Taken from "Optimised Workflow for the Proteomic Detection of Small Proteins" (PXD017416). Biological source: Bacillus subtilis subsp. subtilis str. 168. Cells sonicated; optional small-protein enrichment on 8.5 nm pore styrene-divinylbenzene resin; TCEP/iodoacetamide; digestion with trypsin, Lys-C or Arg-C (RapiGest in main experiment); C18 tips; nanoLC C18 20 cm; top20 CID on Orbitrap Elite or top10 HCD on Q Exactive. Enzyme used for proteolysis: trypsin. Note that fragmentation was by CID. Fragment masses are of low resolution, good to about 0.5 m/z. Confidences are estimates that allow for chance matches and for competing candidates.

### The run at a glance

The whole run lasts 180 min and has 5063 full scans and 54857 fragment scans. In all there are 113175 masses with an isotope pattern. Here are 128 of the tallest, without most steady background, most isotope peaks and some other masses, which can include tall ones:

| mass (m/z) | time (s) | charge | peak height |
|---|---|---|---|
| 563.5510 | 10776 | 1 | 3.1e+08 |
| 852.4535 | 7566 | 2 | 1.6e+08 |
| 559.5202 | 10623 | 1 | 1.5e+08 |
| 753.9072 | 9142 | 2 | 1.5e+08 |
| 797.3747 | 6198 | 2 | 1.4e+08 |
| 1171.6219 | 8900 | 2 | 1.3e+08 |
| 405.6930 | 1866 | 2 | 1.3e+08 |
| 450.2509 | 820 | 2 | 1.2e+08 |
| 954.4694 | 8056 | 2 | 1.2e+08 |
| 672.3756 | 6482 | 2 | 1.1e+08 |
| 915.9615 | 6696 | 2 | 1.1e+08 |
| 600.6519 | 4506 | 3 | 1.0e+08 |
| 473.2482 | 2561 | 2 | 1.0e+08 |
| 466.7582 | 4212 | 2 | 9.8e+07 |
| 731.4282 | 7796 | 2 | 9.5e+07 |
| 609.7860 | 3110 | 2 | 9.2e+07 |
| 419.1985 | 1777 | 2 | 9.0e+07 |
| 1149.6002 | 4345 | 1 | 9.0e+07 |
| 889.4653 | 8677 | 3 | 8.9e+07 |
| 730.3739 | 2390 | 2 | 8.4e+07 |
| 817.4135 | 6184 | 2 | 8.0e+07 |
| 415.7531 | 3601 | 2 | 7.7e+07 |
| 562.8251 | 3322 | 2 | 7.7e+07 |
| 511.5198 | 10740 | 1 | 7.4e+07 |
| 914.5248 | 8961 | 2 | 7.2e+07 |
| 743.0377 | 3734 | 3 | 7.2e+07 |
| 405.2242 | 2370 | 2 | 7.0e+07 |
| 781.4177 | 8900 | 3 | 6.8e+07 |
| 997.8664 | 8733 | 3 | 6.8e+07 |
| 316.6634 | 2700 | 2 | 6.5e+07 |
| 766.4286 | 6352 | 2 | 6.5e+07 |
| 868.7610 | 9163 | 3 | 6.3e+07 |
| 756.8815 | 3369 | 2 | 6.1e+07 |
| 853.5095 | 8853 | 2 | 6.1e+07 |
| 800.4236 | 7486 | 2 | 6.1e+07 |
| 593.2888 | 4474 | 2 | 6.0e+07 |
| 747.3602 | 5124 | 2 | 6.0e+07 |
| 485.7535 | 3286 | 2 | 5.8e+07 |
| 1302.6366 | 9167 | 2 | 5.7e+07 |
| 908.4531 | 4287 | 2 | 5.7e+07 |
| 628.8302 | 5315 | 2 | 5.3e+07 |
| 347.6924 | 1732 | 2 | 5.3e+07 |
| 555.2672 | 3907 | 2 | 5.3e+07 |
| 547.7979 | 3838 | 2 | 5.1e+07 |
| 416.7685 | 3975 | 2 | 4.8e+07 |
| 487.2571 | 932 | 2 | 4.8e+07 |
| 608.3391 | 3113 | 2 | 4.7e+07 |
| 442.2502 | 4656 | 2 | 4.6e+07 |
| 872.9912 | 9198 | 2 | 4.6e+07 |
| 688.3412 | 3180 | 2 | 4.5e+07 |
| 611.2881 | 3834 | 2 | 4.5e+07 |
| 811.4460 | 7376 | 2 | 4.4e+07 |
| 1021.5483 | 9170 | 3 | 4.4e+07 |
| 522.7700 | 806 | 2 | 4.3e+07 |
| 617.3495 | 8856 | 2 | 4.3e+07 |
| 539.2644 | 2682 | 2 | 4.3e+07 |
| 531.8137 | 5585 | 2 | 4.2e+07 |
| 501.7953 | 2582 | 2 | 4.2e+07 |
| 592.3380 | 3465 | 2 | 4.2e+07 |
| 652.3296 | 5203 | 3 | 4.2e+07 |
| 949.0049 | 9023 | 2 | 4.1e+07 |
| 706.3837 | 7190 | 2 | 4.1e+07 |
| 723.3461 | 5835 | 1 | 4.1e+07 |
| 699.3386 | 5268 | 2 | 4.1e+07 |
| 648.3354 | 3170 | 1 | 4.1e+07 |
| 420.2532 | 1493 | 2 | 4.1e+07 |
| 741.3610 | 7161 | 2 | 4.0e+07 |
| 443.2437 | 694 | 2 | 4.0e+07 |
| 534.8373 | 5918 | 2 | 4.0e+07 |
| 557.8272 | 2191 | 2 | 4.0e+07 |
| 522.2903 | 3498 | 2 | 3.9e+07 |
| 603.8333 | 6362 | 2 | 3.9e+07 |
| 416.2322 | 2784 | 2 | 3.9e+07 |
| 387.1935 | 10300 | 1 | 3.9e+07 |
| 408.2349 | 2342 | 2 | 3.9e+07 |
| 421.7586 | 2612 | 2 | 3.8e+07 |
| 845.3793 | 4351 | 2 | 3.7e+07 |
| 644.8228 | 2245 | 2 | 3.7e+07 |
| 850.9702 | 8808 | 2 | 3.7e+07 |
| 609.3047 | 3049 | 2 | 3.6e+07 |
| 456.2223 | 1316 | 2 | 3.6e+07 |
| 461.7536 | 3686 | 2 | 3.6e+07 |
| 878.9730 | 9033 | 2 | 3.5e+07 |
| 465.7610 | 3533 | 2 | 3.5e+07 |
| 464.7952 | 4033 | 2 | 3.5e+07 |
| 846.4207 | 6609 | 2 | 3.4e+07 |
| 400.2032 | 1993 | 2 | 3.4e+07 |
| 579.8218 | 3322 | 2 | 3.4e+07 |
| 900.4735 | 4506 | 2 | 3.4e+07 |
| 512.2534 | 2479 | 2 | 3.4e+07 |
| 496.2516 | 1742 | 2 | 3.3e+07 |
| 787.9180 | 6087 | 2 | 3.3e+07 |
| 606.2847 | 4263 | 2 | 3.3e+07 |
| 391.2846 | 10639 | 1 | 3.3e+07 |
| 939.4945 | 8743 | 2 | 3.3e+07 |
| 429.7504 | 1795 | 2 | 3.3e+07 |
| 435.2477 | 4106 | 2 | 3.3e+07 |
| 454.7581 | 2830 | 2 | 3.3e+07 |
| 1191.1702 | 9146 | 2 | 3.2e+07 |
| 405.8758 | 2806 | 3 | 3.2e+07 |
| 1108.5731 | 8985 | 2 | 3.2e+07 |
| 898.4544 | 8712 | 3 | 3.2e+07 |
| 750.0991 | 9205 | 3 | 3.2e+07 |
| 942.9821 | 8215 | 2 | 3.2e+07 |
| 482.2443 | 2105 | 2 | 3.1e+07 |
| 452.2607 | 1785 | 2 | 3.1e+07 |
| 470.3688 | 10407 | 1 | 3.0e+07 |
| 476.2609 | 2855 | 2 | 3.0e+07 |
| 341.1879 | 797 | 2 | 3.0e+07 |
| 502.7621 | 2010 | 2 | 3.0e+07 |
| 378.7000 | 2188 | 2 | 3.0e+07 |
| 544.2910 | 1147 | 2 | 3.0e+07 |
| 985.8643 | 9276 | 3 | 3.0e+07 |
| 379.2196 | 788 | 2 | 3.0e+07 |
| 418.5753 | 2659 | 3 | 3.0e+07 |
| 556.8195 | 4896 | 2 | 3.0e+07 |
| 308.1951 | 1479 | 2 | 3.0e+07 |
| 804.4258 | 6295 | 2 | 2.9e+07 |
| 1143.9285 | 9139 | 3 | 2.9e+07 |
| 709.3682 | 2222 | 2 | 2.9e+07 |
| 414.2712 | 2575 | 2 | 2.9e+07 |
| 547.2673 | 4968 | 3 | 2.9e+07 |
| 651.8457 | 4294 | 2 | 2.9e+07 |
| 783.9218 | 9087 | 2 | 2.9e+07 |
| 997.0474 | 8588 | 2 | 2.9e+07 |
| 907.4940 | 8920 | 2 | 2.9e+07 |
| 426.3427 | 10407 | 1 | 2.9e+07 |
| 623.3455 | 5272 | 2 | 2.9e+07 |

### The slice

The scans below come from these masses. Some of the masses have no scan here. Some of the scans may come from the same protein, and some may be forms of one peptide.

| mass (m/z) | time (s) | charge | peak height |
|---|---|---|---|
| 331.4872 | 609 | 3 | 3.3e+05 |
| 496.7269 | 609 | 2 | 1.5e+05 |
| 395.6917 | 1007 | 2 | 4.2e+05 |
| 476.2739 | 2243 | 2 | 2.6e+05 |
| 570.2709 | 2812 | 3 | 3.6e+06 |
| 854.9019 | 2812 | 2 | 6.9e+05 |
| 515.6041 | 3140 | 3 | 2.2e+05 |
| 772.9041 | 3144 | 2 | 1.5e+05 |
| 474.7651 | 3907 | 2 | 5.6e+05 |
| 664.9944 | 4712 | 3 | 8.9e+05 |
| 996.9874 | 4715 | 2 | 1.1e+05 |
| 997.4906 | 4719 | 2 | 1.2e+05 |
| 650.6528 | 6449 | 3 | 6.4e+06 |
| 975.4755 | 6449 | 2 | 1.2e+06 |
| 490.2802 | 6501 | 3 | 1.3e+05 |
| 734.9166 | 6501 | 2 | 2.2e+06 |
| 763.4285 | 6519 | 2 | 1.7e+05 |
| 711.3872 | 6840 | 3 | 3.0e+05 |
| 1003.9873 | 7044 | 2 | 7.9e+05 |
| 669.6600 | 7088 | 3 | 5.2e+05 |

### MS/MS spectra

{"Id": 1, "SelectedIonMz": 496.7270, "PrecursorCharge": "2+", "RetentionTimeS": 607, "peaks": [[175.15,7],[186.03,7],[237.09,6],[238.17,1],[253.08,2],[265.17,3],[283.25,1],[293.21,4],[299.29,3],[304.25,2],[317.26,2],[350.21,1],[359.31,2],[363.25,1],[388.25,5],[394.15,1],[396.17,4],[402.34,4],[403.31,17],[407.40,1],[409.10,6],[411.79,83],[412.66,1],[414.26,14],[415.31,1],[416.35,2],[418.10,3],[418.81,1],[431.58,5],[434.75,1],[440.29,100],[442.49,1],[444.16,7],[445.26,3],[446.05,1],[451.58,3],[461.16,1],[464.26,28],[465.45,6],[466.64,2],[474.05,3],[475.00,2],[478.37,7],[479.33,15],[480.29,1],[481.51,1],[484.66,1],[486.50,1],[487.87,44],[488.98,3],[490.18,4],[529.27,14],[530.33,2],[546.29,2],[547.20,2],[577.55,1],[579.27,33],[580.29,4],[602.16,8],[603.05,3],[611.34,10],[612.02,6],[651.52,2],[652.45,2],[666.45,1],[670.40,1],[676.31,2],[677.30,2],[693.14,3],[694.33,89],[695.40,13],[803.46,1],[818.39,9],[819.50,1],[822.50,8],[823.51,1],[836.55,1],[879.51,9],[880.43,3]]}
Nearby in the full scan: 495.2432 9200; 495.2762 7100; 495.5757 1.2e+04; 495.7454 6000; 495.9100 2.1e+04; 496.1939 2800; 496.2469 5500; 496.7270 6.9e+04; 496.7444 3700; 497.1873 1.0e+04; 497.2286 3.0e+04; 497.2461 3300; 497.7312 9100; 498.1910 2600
Fragment annotation:
* 175.15 = y1
* 304.25 = y2
* 464.26 = y3
* 579.27 = y4
* 694.33 = y5
* 822.50 = y6
* 411.79 = y6^2
* 879.51 = y7
* 440.29 = y7^2
* 299.29 = b3
* 414.26 = b4
* 529.27 = b5
* 818.39 = b7
* 487.87 = parent-18^2
* 415.31 = b4 iso1
* 465.45 = y3 iso1
* 530.33 = b5 iso1
* 580.29 = y4 iso1
* 695.40 = y5 iso1
* 819.50 = b7 iso1
* 823.51 = y6 iso1
* 880.43 = y7 iso1
Ranked matches:
  LGKDDC[+57.0215]ER	0.99
From: Adenylate kinase (adk, P16304)

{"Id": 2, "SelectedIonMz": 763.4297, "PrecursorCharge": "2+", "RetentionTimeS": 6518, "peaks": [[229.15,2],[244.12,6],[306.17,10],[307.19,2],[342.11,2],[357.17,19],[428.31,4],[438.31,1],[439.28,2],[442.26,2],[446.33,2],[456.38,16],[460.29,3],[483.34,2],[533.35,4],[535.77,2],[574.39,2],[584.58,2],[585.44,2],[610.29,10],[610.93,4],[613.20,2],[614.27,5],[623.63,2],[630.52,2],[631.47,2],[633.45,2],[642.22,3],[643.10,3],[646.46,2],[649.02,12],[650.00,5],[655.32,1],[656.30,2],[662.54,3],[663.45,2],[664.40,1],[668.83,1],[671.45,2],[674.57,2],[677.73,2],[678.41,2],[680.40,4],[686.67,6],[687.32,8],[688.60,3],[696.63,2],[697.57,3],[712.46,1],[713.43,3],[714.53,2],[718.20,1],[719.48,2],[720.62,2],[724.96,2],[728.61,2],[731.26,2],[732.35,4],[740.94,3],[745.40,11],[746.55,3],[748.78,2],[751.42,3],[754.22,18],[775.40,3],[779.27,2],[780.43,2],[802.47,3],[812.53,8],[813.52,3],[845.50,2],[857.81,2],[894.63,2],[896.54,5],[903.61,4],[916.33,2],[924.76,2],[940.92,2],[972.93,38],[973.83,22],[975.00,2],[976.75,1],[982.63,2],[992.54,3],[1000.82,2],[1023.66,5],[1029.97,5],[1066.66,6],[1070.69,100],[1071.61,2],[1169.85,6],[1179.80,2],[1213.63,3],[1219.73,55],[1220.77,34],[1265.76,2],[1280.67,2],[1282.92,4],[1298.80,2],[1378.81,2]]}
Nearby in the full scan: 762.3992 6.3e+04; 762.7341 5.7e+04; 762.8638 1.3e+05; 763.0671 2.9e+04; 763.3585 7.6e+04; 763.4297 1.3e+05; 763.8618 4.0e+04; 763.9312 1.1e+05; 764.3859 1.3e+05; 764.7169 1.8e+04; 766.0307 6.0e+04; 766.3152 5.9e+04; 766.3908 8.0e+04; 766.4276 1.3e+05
Fragment annotation:
* 630.52 = y6
* 1070.69 = y10
* 1169.85 = y11
* 1282.92 = y12
* 244.12 = b2
* 357.17 = b3
* 456.38 = b4
* 896.54 = b8
* 1265.76 = y12-17
* 428.31 = a4
* 754.22 = parent-18^2
* 1071.61 = y10 iso1
Ranked matches:
  [+57.0215]-GELVPDEVTIGIVK	0.35
From: Adenylate kinase (adk, P16304), if the peptide is right

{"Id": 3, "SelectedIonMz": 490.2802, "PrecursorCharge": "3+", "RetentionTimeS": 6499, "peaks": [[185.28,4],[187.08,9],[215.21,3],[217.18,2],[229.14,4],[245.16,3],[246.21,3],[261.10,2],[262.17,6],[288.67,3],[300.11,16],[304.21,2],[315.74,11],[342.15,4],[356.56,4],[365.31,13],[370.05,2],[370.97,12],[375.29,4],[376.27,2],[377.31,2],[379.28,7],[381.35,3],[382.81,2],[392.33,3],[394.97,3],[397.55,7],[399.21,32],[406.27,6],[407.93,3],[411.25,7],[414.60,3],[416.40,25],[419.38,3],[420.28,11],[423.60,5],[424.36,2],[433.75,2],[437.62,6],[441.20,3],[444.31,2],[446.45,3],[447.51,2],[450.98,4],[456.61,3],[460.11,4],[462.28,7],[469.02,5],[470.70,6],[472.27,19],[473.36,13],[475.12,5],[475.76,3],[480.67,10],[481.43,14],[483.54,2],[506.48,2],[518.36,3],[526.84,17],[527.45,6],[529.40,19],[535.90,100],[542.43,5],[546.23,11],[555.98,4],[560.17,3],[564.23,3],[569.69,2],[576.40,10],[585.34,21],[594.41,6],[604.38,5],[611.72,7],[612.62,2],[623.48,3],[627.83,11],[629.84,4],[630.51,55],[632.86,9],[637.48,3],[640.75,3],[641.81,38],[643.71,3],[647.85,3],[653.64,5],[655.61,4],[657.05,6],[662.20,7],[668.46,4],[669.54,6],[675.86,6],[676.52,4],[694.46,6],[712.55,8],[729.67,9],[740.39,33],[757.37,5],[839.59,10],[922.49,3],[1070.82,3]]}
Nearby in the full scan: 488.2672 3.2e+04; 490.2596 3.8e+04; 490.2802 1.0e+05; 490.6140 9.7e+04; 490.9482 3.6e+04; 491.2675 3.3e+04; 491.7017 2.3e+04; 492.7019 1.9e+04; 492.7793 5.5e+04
Fragment annotation:
* 246.21 = y2
* 416.40 = y4
* 529.40 = y5
* 630.51 = y6
* 315.74 = y6^2
* 729.67 = y7
* 365.31 = y7^2
* 535.90 = y10^2
* 585.34 = y11^2
* 641.81 = y12^2
* 187.08 = b2
* 300.11 = b3
* 399.21 = b4
* 740.39 = b7
* 370.97 = b7^2
* 839.59 = b8
* 420.28 = b8^2
* 712.55 = y7-17
* 576.40 = y11-18^2
Ranked matches:
  GELVPDEVTIGIVK	0.99
From: Adenylate kinase (adk, P16304)

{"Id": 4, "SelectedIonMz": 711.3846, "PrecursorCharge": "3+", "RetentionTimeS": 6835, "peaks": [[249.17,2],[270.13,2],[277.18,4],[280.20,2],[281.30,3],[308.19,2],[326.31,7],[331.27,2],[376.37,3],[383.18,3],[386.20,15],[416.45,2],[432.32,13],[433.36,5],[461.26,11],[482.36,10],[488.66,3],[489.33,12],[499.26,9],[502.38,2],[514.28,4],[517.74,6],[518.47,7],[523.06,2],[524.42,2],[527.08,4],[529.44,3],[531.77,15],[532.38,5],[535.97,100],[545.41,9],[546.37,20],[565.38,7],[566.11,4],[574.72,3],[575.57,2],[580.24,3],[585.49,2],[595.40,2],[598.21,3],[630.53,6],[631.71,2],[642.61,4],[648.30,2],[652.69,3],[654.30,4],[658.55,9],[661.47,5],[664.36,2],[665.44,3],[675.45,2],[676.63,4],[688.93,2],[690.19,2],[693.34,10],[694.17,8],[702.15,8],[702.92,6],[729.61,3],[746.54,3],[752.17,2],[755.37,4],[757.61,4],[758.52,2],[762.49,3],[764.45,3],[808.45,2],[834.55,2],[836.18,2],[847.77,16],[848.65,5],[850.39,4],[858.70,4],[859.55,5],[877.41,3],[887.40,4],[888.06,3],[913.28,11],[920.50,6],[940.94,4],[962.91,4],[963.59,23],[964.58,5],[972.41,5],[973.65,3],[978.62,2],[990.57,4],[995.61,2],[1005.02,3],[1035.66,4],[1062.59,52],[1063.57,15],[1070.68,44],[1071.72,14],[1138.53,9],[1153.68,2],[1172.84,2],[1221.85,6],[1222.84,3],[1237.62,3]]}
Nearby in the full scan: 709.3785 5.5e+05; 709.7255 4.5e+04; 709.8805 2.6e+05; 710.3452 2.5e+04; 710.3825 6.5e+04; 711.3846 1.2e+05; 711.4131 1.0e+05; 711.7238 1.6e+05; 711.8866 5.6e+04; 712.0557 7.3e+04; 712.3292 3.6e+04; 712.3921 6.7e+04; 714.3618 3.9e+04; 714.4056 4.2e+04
Against scan 3, the neutral mass is about 663.31 Da heavier. Shared peaks include scan 3's y4, y5, y6, y7 and y10^2. Moved by the same mass, divided by the ion's charge: scan 3's b3 to 963.59 (b8 here), b4 to 1062.59 (b9 here), b7^2 to 702.15 (b12^2 here).
Fragment annotation:
* 416.45 = y4
* 529.44 = y5
* 630.53 = y6
* 729.61 = y7
* 858.70 = y8
* 1070.68 = y10
* 535.97 = y10^2
* 913.28 = y17^2
* 308.19 = b2
* 664.36 = b5
* 963.59 = b8
* 482.36 = b8^2
* 1062.59 = b9
* 531.77 = b9^2
* 702.15 = b12^2
* 847.77 = y16-18^2
* 280.20 = a2
* 693.34 = b12-18^2 or a6
* 631.71 = y6 iso1
* 964.58 = b8 iso1
* 1063.57 = b9 iso1
* 1071.72 = y10 iso1
Ranked matches:
  [+57.0215]-SYIDKGELVPDEVTIGIVK	0.65
From: Adenylate kinase (adk, P16304), if the peptide is right

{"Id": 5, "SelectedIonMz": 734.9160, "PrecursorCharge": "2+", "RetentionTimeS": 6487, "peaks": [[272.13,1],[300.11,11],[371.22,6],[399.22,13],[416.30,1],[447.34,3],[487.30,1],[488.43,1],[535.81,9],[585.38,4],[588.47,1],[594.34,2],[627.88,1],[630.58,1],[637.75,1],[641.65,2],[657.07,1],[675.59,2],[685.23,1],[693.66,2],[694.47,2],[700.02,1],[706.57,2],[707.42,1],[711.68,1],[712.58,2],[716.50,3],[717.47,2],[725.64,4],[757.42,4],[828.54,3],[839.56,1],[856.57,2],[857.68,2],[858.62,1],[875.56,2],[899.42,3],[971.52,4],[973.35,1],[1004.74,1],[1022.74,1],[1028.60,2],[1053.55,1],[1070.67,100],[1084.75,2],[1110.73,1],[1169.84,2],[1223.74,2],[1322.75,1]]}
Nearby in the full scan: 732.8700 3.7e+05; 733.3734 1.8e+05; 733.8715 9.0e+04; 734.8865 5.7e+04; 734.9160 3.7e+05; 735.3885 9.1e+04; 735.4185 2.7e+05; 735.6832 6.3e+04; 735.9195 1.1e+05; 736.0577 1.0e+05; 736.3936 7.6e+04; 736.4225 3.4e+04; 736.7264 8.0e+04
The same neutral mass as scan 3, at another charge and at about the same time. The peaks in common include scan 3's b3, b4, y10^2 and y11^2.
Fragment annotation:
* 1070.67 = y10
* 535.81 = y10^2
* 1169.84 = y11
* 585.38 = y11^2
* 300.11 = b3
* 399.22 = b4
* 594.34 = b6-17
* 371.22 = a4
Ranked matches:
  GELVPDEVTIGIVK	0.99
From: Adenylate kinase (adk, P16304)

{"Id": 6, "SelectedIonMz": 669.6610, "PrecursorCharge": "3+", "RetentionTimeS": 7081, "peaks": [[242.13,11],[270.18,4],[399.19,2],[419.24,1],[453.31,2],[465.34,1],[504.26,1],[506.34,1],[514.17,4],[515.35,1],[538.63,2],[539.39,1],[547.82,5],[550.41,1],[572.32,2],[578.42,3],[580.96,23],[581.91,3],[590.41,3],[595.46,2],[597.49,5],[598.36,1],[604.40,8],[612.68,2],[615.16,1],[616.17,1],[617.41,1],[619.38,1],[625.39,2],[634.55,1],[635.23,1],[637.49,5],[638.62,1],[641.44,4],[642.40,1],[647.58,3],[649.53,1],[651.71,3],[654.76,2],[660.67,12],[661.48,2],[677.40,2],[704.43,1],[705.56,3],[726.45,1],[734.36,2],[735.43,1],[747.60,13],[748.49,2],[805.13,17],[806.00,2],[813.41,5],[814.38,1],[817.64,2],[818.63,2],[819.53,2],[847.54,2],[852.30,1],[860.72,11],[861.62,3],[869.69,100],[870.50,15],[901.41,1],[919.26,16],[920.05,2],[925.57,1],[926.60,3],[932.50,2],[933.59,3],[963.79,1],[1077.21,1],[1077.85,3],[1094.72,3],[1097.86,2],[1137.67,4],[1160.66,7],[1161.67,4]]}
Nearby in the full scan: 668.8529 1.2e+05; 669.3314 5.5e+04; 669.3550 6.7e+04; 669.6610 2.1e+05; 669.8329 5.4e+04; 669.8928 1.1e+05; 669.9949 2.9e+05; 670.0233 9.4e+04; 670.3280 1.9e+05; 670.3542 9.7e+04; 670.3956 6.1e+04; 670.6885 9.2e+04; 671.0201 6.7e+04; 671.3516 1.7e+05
Fragment annotation:
* 813.41 = y7
* 1160.66 = y10
* 580.96 = y10^2
* 637.49 = y11^2
* 747.60 = y13^2
* 805.13 = y14^2
* 869.69 = y15^2
* 919.26 = y16^2
* 270.18 = b2
* 399.19 = b3
* 514.17 = b4
* 677.40 = b5
* 734.36 = b6
* 641.44 = b11^2
* 242.13 = a2
* 860.72 = y15-18^2 or y15-17^2
* 515.35 = b4 iso1
* 735.43 = b6 iso1
* 814.38 = y7 iso1
* 1161.67 = y10 iso1
Ranked matches:
  [+57.0215]-IVEDYGIPHISTGDMFR	0.85
From: Adenylate kinase (adk, P16304)

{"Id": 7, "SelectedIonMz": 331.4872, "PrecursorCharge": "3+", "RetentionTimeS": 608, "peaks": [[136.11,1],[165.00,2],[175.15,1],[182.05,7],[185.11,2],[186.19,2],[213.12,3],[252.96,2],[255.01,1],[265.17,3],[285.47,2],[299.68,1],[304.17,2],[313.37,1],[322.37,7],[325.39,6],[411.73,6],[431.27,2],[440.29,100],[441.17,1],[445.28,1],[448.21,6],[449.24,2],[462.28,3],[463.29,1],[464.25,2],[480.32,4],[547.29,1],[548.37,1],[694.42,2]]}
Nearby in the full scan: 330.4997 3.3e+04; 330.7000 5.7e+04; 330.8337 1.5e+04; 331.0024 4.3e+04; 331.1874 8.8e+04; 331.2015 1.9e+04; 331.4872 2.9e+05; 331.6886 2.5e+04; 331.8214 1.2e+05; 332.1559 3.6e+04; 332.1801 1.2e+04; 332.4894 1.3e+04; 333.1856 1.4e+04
The same neutral mass as scan 1, in a different charge state and at about the same time. Recurring here: that scan's y2, y3, y6^2 and y7^2.
Fragment annotation:
* 304.17 = y2
* 464.25 = y3
* 411.73 = y6^2
* 440.29 = y7^2
* 265.17 = b5^2
* 431.27 = y7-18^2
Ranked matches:
  LGKDDC[+57.0215]ER	0.99
From: Adenylate kinase (adk, P16304)

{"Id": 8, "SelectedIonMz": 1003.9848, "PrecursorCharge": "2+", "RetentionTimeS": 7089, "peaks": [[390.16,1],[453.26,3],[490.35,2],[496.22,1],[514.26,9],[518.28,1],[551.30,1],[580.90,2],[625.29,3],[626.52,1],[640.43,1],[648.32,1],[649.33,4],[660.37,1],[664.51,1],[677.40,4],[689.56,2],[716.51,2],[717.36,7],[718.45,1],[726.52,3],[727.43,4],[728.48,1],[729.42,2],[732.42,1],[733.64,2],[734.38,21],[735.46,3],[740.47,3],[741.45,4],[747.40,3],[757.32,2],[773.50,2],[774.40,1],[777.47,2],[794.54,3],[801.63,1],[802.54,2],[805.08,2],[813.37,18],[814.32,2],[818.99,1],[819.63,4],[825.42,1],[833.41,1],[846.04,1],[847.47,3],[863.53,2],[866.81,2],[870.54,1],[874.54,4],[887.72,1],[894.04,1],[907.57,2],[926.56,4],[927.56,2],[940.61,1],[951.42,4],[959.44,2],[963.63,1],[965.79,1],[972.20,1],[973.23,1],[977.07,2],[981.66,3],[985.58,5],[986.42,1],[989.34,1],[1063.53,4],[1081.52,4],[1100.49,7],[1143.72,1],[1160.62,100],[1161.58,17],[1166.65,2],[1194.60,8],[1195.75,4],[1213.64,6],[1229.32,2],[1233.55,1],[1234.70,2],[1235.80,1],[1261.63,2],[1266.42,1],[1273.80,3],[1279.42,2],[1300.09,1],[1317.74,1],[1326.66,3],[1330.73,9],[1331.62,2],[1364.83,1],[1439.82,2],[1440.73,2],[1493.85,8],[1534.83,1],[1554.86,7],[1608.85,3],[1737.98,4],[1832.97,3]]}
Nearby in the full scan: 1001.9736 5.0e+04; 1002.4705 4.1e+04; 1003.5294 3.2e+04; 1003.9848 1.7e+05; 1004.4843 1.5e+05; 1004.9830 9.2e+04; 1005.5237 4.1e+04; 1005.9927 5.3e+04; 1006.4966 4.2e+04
Same neutral mass as scan 6, at another charge and at about the same time. Shared peaks include that scan's b4, b5, b6, y7, y10, y10^2, y13^2 and y14^2.
Fragment annotation:
* 453.26 = y3
* 625.29 = y5
* 726.52 = y6
* 813.37 = y7
* 1160.62 = y10
* 580.90 = y10^2
* 1273.80 = y11
* 1330.73 = y12
* 1493.85 = y13
* 747.40 = y13^2
* 1608.85 = y14
* 805.08 = y14^2
* 1737.98 = y15
* 514.26 = b4
* 677.40 = b5
* 734.38 = b6
* 847.47 = b7
* 1081.52 = b9
* 1194.60 = b10
* 1439.82 = b13
* 1554.86 = b14
* 1832.97 = b16
* 717.36 = b6-17
* 649.33 = a5
* 819.63 = a7
* 1166.65 = a10
* 718.45 = b6-17 iso1
* 735.46 = b6 iso1
* 814.32 = y7 iso1
* 1161.58 = y10 iso1
* 1195.75 = b10 iso1
* 1331.62 = y12 iso1
* 1440.73 = b13 iso1
Ranked matches:
  [+57.0215]-IVEDYGIPHISTGDMFR	0.65
From: Adenylate kinase (adk, P16304), if the peptide is right

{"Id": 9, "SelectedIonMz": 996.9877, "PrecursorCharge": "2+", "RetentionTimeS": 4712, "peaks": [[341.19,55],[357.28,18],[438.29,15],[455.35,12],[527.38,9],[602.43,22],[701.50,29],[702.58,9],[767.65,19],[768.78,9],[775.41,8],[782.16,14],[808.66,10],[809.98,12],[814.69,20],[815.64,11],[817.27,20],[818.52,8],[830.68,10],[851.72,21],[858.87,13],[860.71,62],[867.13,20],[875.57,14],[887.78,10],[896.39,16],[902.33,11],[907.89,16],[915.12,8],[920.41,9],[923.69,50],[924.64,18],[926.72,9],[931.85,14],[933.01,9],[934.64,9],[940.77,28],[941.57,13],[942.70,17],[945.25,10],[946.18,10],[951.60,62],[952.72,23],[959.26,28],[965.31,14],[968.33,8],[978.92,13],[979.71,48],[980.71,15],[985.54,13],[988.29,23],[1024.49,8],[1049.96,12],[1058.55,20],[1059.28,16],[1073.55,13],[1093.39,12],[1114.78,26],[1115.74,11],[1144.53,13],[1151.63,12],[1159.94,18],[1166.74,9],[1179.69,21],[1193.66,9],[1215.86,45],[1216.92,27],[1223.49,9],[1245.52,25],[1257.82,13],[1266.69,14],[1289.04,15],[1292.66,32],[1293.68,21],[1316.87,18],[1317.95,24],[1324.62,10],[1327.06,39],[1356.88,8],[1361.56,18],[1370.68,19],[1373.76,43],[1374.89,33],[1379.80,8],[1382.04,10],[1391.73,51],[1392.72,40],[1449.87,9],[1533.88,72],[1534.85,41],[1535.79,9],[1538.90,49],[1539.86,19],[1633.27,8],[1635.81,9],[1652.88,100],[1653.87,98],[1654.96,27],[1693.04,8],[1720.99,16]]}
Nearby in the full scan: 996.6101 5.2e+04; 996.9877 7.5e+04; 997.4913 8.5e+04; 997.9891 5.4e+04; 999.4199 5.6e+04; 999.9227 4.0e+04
Fragment annotation:
* 341.19 = y3
* 455.35 = y4
* 602.43 = y5
* 701.50 = y6
* 814.69 = y7
* 951.60 = y8
* 1114.78 = y9
* 1215.86 = y10
* 1316.87 = y11
* 1373.76 = y12
* 1533.88 = y13
* 767.65 = y13^2
* 860.71 = y15^2
* 940.77 = y16^2
* 1179.69 = b10
* 1292.66 = b11
* 1391.73 = b12
* 1538.90 = b13
* 1652.88 = b14
* 438.29 = y4-17
* 934.64 = y8-17
* 1024.49 = b9-18
* 1635.81 = b14-17
* 1151.63 = a10
* 988.29 = parent-18^2
* 702.58 = y6 iso1
* 815.64 = y7 iso1
* 952.72 = y8 iso1
* 1115.74 = y9 iso1
* 1216.92 = y10 iso1
* 1293.68 = b11 iso1
* 1374.89 = y12 iso1
* 1392.72 = b12 iso1
* 1534.85 = y13 iso1
* 1539.86 = b13 iso1
* 1653.87 = b14 iso1
Ranked matches:
  IC[+57.0215]SVC[+57.0215]GTTYHLVFNPPK	0.99
From: Adenylate kinase (adk, P16304)

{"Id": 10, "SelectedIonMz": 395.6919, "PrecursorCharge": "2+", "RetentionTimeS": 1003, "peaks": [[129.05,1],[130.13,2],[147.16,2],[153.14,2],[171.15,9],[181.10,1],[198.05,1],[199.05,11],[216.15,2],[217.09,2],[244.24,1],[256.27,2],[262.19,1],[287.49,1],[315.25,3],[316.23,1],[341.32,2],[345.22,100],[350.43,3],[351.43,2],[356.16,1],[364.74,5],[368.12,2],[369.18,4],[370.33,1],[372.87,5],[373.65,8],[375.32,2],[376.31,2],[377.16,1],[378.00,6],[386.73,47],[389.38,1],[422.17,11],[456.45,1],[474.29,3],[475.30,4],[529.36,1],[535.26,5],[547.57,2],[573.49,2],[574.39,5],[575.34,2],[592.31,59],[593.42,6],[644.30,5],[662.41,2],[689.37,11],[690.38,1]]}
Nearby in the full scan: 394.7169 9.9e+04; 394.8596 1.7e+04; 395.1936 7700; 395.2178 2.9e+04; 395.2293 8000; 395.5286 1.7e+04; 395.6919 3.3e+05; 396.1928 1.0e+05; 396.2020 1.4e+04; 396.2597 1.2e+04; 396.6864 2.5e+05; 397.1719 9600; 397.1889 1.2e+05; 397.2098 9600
Fragment annotation:
* 422.17 = y3
* 535.26 = y4
* 592.31 = y5
* 689.37 = y6
* 345.22 = y6^2
* 199.05 = b2
* 369.18 = b4
* 644.30 = b6
* 574.39 = y5-18
* 171.15 = a2
* 341.32 = a4
* 386.73 = parent-18^2
* 370.33 = b4 iso1
* 593.42 = y5 iso1
* 690.38 = y6 iso1
Ranked matches:
  TPGIC[+57.0215]DK	0.99
From: Adenylate kinase (adk, P16304)

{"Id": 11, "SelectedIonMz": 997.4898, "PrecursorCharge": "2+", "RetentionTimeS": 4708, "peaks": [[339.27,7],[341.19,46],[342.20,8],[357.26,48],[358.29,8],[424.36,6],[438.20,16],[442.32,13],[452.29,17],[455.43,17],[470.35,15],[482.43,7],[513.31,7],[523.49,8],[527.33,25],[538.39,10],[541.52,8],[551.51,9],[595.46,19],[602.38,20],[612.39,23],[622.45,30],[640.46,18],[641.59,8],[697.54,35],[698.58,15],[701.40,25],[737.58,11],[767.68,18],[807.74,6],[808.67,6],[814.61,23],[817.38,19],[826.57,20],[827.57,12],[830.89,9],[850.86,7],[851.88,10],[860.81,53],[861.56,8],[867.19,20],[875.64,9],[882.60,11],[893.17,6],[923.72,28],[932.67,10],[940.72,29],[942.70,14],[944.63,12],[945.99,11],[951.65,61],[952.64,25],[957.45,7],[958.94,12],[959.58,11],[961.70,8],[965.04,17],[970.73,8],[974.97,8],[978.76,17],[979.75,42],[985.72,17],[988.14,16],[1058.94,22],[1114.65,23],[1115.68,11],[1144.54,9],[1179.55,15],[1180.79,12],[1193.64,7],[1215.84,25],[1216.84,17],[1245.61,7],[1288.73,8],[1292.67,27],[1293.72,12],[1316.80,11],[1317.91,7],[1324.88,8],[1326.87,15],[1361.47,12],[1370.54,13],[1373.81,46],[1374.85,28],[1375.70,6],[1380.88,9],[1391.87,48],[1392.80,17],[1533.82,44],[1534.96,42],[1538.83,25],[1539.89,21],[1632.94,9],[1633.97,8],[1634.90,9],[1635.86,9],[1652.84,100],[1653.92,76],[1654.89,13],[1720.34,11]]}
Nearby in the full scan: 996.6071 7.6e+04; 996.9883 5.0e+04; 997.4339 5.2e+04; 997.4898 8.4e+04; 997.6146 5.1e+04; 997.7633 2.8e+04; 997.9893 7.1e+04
Fragment annotation:
* 341.19 = y3
* 455.43 = y4
* 602.38 = y5
* 701.40 = y6
* 814.61 = y7
* 951.65 = y8
* 1114.65 = y9
* 1215.84 = y10
* 1316.80 = y11
* 1373.81 = y12
* 1533.82 = y13
* 767.68 = y13^2
* 1632.94 = y14
* 860.81 = y15^2
* 940.72 = y16^2
* 1179.55 = b10
* 1292.67 = b11
* 1391.87 = b12
* 1538.83 = b13
* 1652.84 = b14
* 875.64 = b15^2
* 442.32 = b4-18
* 1634.90 = b14-18
* 988.14 = parent-18^2
* 952.64 = y8 iso1
* 1115.68 = y9 iso1
* 1216.84 = y10 iso1
* 1293.72 = b11 iso1
* 1317.91 = y11 iso1
* 1374.85 = y12 iso1
* 1392.80 = b12 iso1
* 1534.96 = y13 iso1
* 1539.89 = b13 iso1
* 1633.97 = y14 iso1
* 1653.92 = b14 iso1
Ranked matches:
  IC[+57.0215]SVC[+57.0215]GTTYHLVFNPPK picked at isotope +1	0.99
From: Adenylate kinase (adk, P16304)

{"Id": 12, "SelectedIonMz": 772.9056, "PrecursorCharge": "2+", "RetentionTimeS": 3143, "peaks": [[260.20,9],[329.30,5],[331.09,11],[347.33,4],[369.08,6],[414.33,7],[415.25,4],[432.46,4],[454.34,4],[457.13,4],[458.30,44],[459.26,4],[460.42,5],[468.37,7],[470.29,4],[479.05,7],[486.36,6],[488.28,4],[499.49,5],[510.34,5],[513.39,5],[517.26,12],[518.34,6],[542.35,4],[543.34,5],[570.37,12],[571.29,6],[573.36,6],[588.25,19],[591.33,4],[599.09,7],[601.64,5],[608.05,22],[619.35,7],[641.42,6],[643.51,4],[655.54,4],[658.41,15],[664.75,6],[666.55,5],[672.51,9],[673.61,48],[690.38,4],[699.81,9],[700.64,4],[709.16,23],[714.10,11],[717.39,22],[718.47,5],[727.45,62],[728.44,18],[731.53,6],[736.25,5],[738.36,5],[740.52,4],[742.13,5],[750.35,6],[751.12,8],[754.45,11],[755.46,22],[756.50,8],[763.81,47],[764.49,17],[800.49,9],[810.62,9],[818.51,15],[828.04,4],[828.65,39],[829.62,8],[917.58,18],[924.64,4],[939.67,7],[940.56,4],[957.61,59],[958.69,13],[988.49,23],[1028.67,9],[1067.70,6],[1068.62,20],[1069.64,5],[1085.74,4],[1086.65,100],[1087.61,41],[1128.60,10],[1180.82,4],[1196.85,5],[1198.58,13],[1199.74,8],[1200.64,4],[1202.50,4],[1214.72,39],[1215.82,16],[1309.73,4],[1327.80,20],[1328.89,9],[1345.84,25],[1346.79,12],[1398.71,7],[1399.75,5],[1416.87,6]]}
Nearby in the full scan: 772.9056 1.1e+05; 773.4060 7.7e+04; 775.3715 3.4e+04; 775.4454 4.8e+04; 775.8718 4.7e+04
Fragment annotation:
* 347.33 = y3
* 460.42 = y4
* 517.26 = y5
* 727.45 = y7
* 828.65 = y8
* 957.61 = y9
* 1086.65 = y10
* 1214.72 = y11
* 608.05 = y11^2
* 1345.84 = y12
* 673.61 = y12^2
* 1416.87 = y13
* 709.16 = y13^2
* 331.09 = b3
* 588.25 = b5
* 717.39 = b6
* 818.51 = b7
* 458.30 = b8^2
* 1028.67 = b9
* 1085.74 = b10
* 1198.58 = b11
* 1327.80 = b12
* 329.30 = y3-18
* 810.62 = y8-18
* 939.67 = y9-18
* 1196.85 = y11-18
* 570.37 = b5-18
* 800.49 = b7-18
* 1067.70 = b10-18
* 1180.82 = b11-18
* 1309.73 = b12-18
* 1068.62 = b10-17 or y10-18
* 763.81 = parent-18^2
* 718.47 = b6 iso1
* 728.44 = y7 iso1
* 829.62 = y8 iso1
* 958.69 = y9 iso1
* 1087.61 = y10 iso1
* 1199.74 = b11 iso1
* 1215.82 = y11 iso1
* 1328.89 = b12 iso1
* 1346.79 = y12 iso1
Ranked matches:
  [+57.0215]-AAMKEETPLGLEAK	0.85
From: Adenylate kinase (adk, P16304)

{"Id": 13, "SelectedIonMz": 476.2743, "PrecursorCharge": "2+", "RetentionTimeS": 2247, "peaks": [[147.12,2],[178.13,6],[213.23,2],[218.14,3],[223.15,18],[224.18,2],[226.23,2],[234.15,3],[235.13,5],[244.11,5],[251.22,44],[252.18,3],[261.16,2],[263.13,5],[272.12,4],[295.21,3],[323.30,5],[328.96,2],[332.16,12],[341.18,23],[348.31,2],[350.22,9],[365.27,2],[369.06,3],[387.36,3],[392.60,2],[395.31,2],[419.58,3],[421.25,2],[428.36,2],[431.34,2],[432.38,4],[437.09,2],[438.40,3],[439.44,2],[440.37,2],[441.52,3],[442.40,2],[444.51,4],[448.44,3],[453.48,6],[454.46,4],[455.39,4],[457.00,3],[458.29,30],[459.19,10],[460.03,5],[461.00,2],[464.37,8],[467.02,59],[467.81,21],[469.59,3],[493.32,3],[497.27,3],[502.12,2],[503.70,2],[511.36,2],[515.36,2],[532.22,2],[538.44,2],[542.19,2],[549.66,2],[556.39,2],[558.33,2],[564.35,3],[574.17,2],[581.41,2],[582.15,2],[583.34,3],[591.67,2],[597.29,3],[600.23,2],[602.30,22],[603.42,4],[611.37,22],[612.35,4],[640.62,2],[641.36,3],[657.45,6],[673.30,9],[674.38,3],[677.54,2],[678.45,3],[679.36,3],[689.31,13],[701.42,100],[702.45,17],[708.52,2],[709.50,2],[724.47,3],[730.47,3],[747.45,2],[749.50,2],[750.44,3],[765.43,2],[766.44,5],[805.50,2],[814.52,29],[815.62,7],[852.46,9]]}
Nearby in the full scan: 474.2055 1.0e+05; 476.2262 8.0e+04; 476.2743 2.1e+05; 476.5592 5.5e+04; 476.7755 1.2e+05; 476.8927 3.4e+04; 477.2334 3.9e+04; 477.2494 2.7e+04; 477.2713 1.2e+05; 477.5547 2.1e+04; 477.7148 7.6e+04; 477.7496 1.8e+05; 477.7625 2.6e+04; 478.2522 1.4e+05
Against scan 9, this peptide measures about 1041.43 Da lighter. The peaks in common include scan 9's y3, y5, y6 and y7. Shifted by that mass: scan 9's b11 to 251.22 (b2 here), b12 to 350.22 (b3 here), b13 to 497.27 (b4 here), b14 to 611.37 (b5 here).
Fragment annotation:
* 147.12 = y1
* 244.11 = y2
* 341.18 = y3
* 602.30 = y5
* 701.42 = y6
* 814.52 = y7
* 251.22 = b2
* 350.22 = b3
* 497.27 = b4
* 611.37 = b5
* 805.50 = b7
* 332.16 = b3-18
* 223.15 = a2
* 467.02 = parent-18^2
* 603.42 = y5 iso1
* 612.35 = b5 iso1
* 702.45 = y6 iso1
* 815.62 = y7 iso1
Ranked matches:
  HLVFNPPK	0.99
From: Adenylate kinase (adk, P16304)

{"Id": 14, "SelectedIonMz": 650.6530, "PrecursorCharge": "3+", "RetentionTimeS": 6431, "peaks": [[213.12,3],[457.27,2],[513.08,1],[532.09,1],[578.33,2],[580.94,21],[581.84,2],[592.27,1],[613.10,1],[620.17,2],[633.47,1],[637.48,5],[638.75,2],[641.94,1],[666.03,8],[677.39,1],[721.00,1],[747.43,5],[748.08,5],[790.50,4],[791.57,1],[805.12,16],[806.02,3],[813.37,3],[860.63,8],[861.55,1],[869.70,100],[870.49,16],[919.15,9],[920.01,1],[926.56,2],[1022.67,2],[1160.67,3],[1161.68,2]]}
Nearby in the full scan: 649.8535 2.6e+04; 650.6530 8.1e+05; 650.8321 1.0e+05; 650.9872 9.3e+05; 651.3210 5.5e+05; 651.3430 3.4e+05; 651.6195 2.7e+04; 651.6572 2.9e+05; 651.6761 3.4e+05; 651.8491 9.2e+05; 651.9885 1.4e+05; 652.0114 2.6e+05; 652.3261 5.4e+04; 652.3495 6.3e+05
Against scan 6, the neutral mass is about 57.02 Da lighter. Shared peaks include scan 6's y7, y10, y10^2, y11^2, y13^2, y14^2, y15^2 and y16^2. Moved by the same mass: that scan's b2 to 213.12.
Fragment annotation:
* 813.37 = y7
* 1160.67 = y10
* 580.94 = y10^2
* 637.48 = y11^2
* 666.03 = y12^2
* 747.43 = y13^2
* 805.12 = y14^2
* 869.70 = y15^2
* 919.15 = y16^2
* 213.12 = b2
* 790.50 = b7
* 860.63 = y15-18^2
* 791.57 = b7 iso1
* 1161.68 = y10 iso1
Ranked matches:
  IVEDYGIPHISTGDMFR	0.99
From: Adenylate kinase (adk, P16304)

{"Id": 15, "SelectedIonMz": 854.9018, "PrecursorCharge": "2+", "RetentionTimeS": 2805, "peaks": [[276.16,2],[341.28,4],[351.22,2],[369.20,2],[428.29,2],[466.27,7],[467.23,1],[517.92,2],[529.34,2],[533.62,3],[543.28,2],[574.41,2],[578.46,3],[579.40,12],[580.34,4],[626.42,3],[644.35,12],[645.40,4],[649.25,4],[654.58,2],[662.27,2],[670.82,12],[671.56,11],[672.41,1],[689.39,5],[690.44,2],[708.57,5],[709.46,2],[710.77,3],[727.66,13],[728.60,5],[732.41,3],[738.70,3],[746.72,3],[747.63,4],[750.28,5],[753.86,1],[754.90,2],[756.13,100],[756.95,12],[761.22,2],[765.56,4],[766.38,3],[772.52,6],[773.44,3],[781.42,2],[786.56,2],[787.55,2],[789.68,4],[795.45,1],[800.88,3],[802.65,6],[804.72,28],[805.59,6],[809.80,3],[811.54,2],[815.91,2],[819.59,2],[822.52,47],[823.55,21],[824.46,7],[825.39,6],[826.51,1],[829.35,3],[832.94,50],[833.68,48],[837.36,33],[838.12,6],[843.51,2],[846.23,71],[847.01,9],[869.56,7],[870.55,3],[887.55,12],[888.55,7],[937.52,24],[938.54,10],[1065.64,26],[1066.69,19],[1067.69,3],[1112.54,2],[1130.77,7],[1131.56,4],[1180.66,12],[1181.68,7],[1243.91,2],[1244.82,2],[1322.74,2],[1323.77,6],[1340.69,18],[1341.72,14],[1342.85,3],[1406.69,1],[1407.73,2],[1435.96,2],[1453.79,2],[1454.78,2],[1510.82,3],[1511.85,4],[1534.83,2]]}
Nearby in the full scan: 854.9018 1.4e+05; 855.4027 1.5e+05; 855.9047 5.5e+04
Against scan 10, the neutral mass is about 918.42 Da heavier. Recurring here: scan 10's b4 and b6. Moved by the same mass, divided by the ion's charge: that scan's y3 to 1340.69 (y11 here), y5 to 1510.82 (y13 here), y6^2 to 804.72 (y14^2 here).
Fragment annotation:
* 466.27 = y3
* 579.40 = y4
* 708.57 = y5
* 765.56 = y6
* 822.52 = y7
* 937.52 = y8
* 1065.64 = y9
* 1180.66 = y10
* 1340.69 = y11
* 670.82 = y11^2
* 727.66 = y12^2
* 1510.82 = y13
* 756.13 = y13^2
* 804.72 = y14^2
* 369.20 = b4
* 529.34 = b5
* 644.35 = b6
* 772.52 = b7
* 887.55 = b8
* 1406.69 = b13
* 626.42 = b6-18
* 869.56 = b8-18
* 1112.54 = b11-18
* 341.28 = a4
* 846.23 = parent-18^2
* 467.23 = y3 iso1
* 580.34 = y4 iso1
* 645.40 = b6 iso1
* 709.46 = y5 iso1
* 773.44 = b7 iso1
* 823.55 = y7 iso1
* 888.55 = b8 iso1
* 938.54 = y8 iso1
* 1066.69 = y9 iso1
* 1181.68 = y10 iso1
* 1341.72 = y11 iso1
Ranked matches:
  TPGIC[+57.0215]DKDGGELYQR	0.99
From: Adenylate kinase (adk, P16304)

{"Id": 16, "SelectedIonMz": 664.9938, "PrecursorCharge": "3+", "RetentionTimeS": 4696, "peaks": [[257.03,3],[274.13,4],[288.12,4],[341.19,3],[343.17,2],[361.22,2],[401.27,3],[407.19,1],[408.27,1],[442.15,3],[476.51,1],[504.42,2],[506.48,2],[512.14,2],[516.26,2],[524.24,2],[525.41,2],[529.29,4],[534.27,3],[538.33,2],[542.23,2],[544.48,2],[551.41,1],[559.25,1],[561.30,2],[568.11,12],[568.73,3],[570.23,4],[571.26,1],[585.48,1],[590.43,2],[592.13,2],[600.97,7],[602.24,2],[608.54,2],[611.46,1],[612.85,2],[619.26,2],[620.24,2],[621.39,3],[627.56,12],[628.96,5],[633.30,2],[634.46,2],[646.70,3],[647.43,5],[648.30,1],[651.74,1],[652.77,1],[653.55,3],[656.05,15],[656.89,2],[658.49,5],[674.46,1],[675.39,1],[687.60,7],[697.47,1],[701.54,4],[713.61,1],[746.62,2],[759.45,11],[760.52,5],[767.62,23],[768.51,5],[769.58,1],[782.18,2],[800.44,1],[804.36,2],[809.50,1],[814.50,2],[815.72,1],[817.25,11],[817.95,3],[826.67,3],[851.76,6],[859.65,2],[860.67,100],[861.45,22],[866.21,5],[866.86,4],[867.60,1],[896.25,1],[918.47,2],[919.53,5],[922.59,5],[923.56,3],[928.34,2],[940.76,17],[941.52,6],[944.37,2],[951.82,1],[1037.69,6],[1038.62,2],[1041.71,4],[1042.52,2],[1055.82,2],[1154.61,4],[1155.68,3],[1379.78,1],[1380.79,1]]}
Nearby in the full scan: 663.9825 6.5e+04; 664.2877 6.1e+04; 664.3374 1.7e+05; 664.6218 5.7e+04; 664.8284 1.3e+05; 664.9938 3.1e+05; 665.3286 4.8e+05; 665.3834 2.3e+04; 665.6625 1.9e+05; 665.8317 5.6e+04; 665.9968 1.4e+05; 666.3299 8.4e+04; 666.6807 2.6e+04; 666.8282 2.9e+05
Same neutral mass as scan 9, at another charge and at about the same time. Shared peaks include scan 9's y3, y6, y7, y13^2, y15^2 and y16^2.
Fragment annotation:
* 341.19 = y3
* 701.54 = y6
* 814.50 = y7
* 767.62 = y13^2
* 817.25 = y14^2
* 860.67 = y15^2
* 940.76 = y16^2
* 627.56 = y16^3
* 274.13 = b2
* 620.24 = b5
* 646.70 = b11^2
* 568.11 = y15-18^3
* 442.15 = b4-18
Ranked matches:
  IC[+57.0215]SVC[+57.0215]GTTYHLVFNPPK	0.99
From: Adenylate kinase (adk, P16304)

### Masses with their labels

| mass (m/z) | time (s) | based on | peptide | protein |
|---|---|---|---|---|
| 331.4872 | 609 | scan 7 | LGKDDC[+57.0215]ER | adk |
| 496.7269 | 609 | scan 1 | LGKDDC[+57.0215]ER | adk |
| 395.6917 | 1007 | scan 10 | TPGIC[+57.0215]DK | adk |
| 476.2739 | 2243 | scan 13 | HLVFNPPK | adk |
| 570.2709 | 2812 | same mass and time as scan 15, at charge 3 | TPGIC[+57.0215]DKDGGELYQR | adk |
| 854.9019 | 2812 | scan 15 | TPGIC[+57.0215]DKDGGELYQR | adk |
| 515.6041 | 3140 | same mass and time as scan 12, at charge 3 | [+57.0215]-AAMKEETPLGLEAK | adk |
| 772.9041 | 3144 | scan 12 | [+57.0215]-AAMKEETPLGLEAK | adk |
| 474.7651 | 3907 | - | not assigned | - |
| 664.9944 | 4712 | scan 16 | IC[+57.0215]SVC[+57.0215]GTTYHLVFNPPK | adk |
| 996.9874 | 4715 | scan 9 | IC[+57.0215]SVC[+57.0215]GTTYHLVFNPPK | adk |
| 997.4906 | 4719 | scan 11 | IC[+57.0215]SVC[+57.0215]GTTYHLVFNPPK picked at isotope +1 | adk |
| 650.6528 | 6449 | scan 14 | IVEDYGIPHISTGDMFR | adk |
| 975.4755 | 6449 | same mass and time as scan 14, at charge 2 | IVEDYGIPHISTGDMFR | adk |
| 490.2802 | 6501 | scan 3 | GELVPDEVTIGIVK | adk |
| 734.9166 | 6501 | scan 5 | GELVPDEVTIGIVK | adk |
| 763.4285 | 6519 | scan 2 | [+57.0215]-GELVPDEVTIGIVK (only a guess) | adk, if the peptide is right |
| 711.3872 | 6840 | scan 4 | [+57.0215]-SYIDKGELVPDEVTIGIVK (uncertain) | adk, if the peptide is right |
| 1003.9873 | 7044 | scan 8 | [+57.0215]-IVEDYGIPHISTGDMFR (uncertain) | adk, if the peptide is right |
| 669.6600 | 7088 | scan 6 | [+57.0215]-IVEDYGIPHISTGDMFR | adk |

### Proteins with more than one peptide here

- Scans 1, 3, 5, 6, 7, 9, 10, 11, 12, 13, 14, 15 and 16: 8 peptides of Adenylate kinase (adk, P16304). These scans cover residues 20-50, 56-69, 72-79 and 129-160 of its 217 residues. Scans 2, 4 and 8 may belong here too.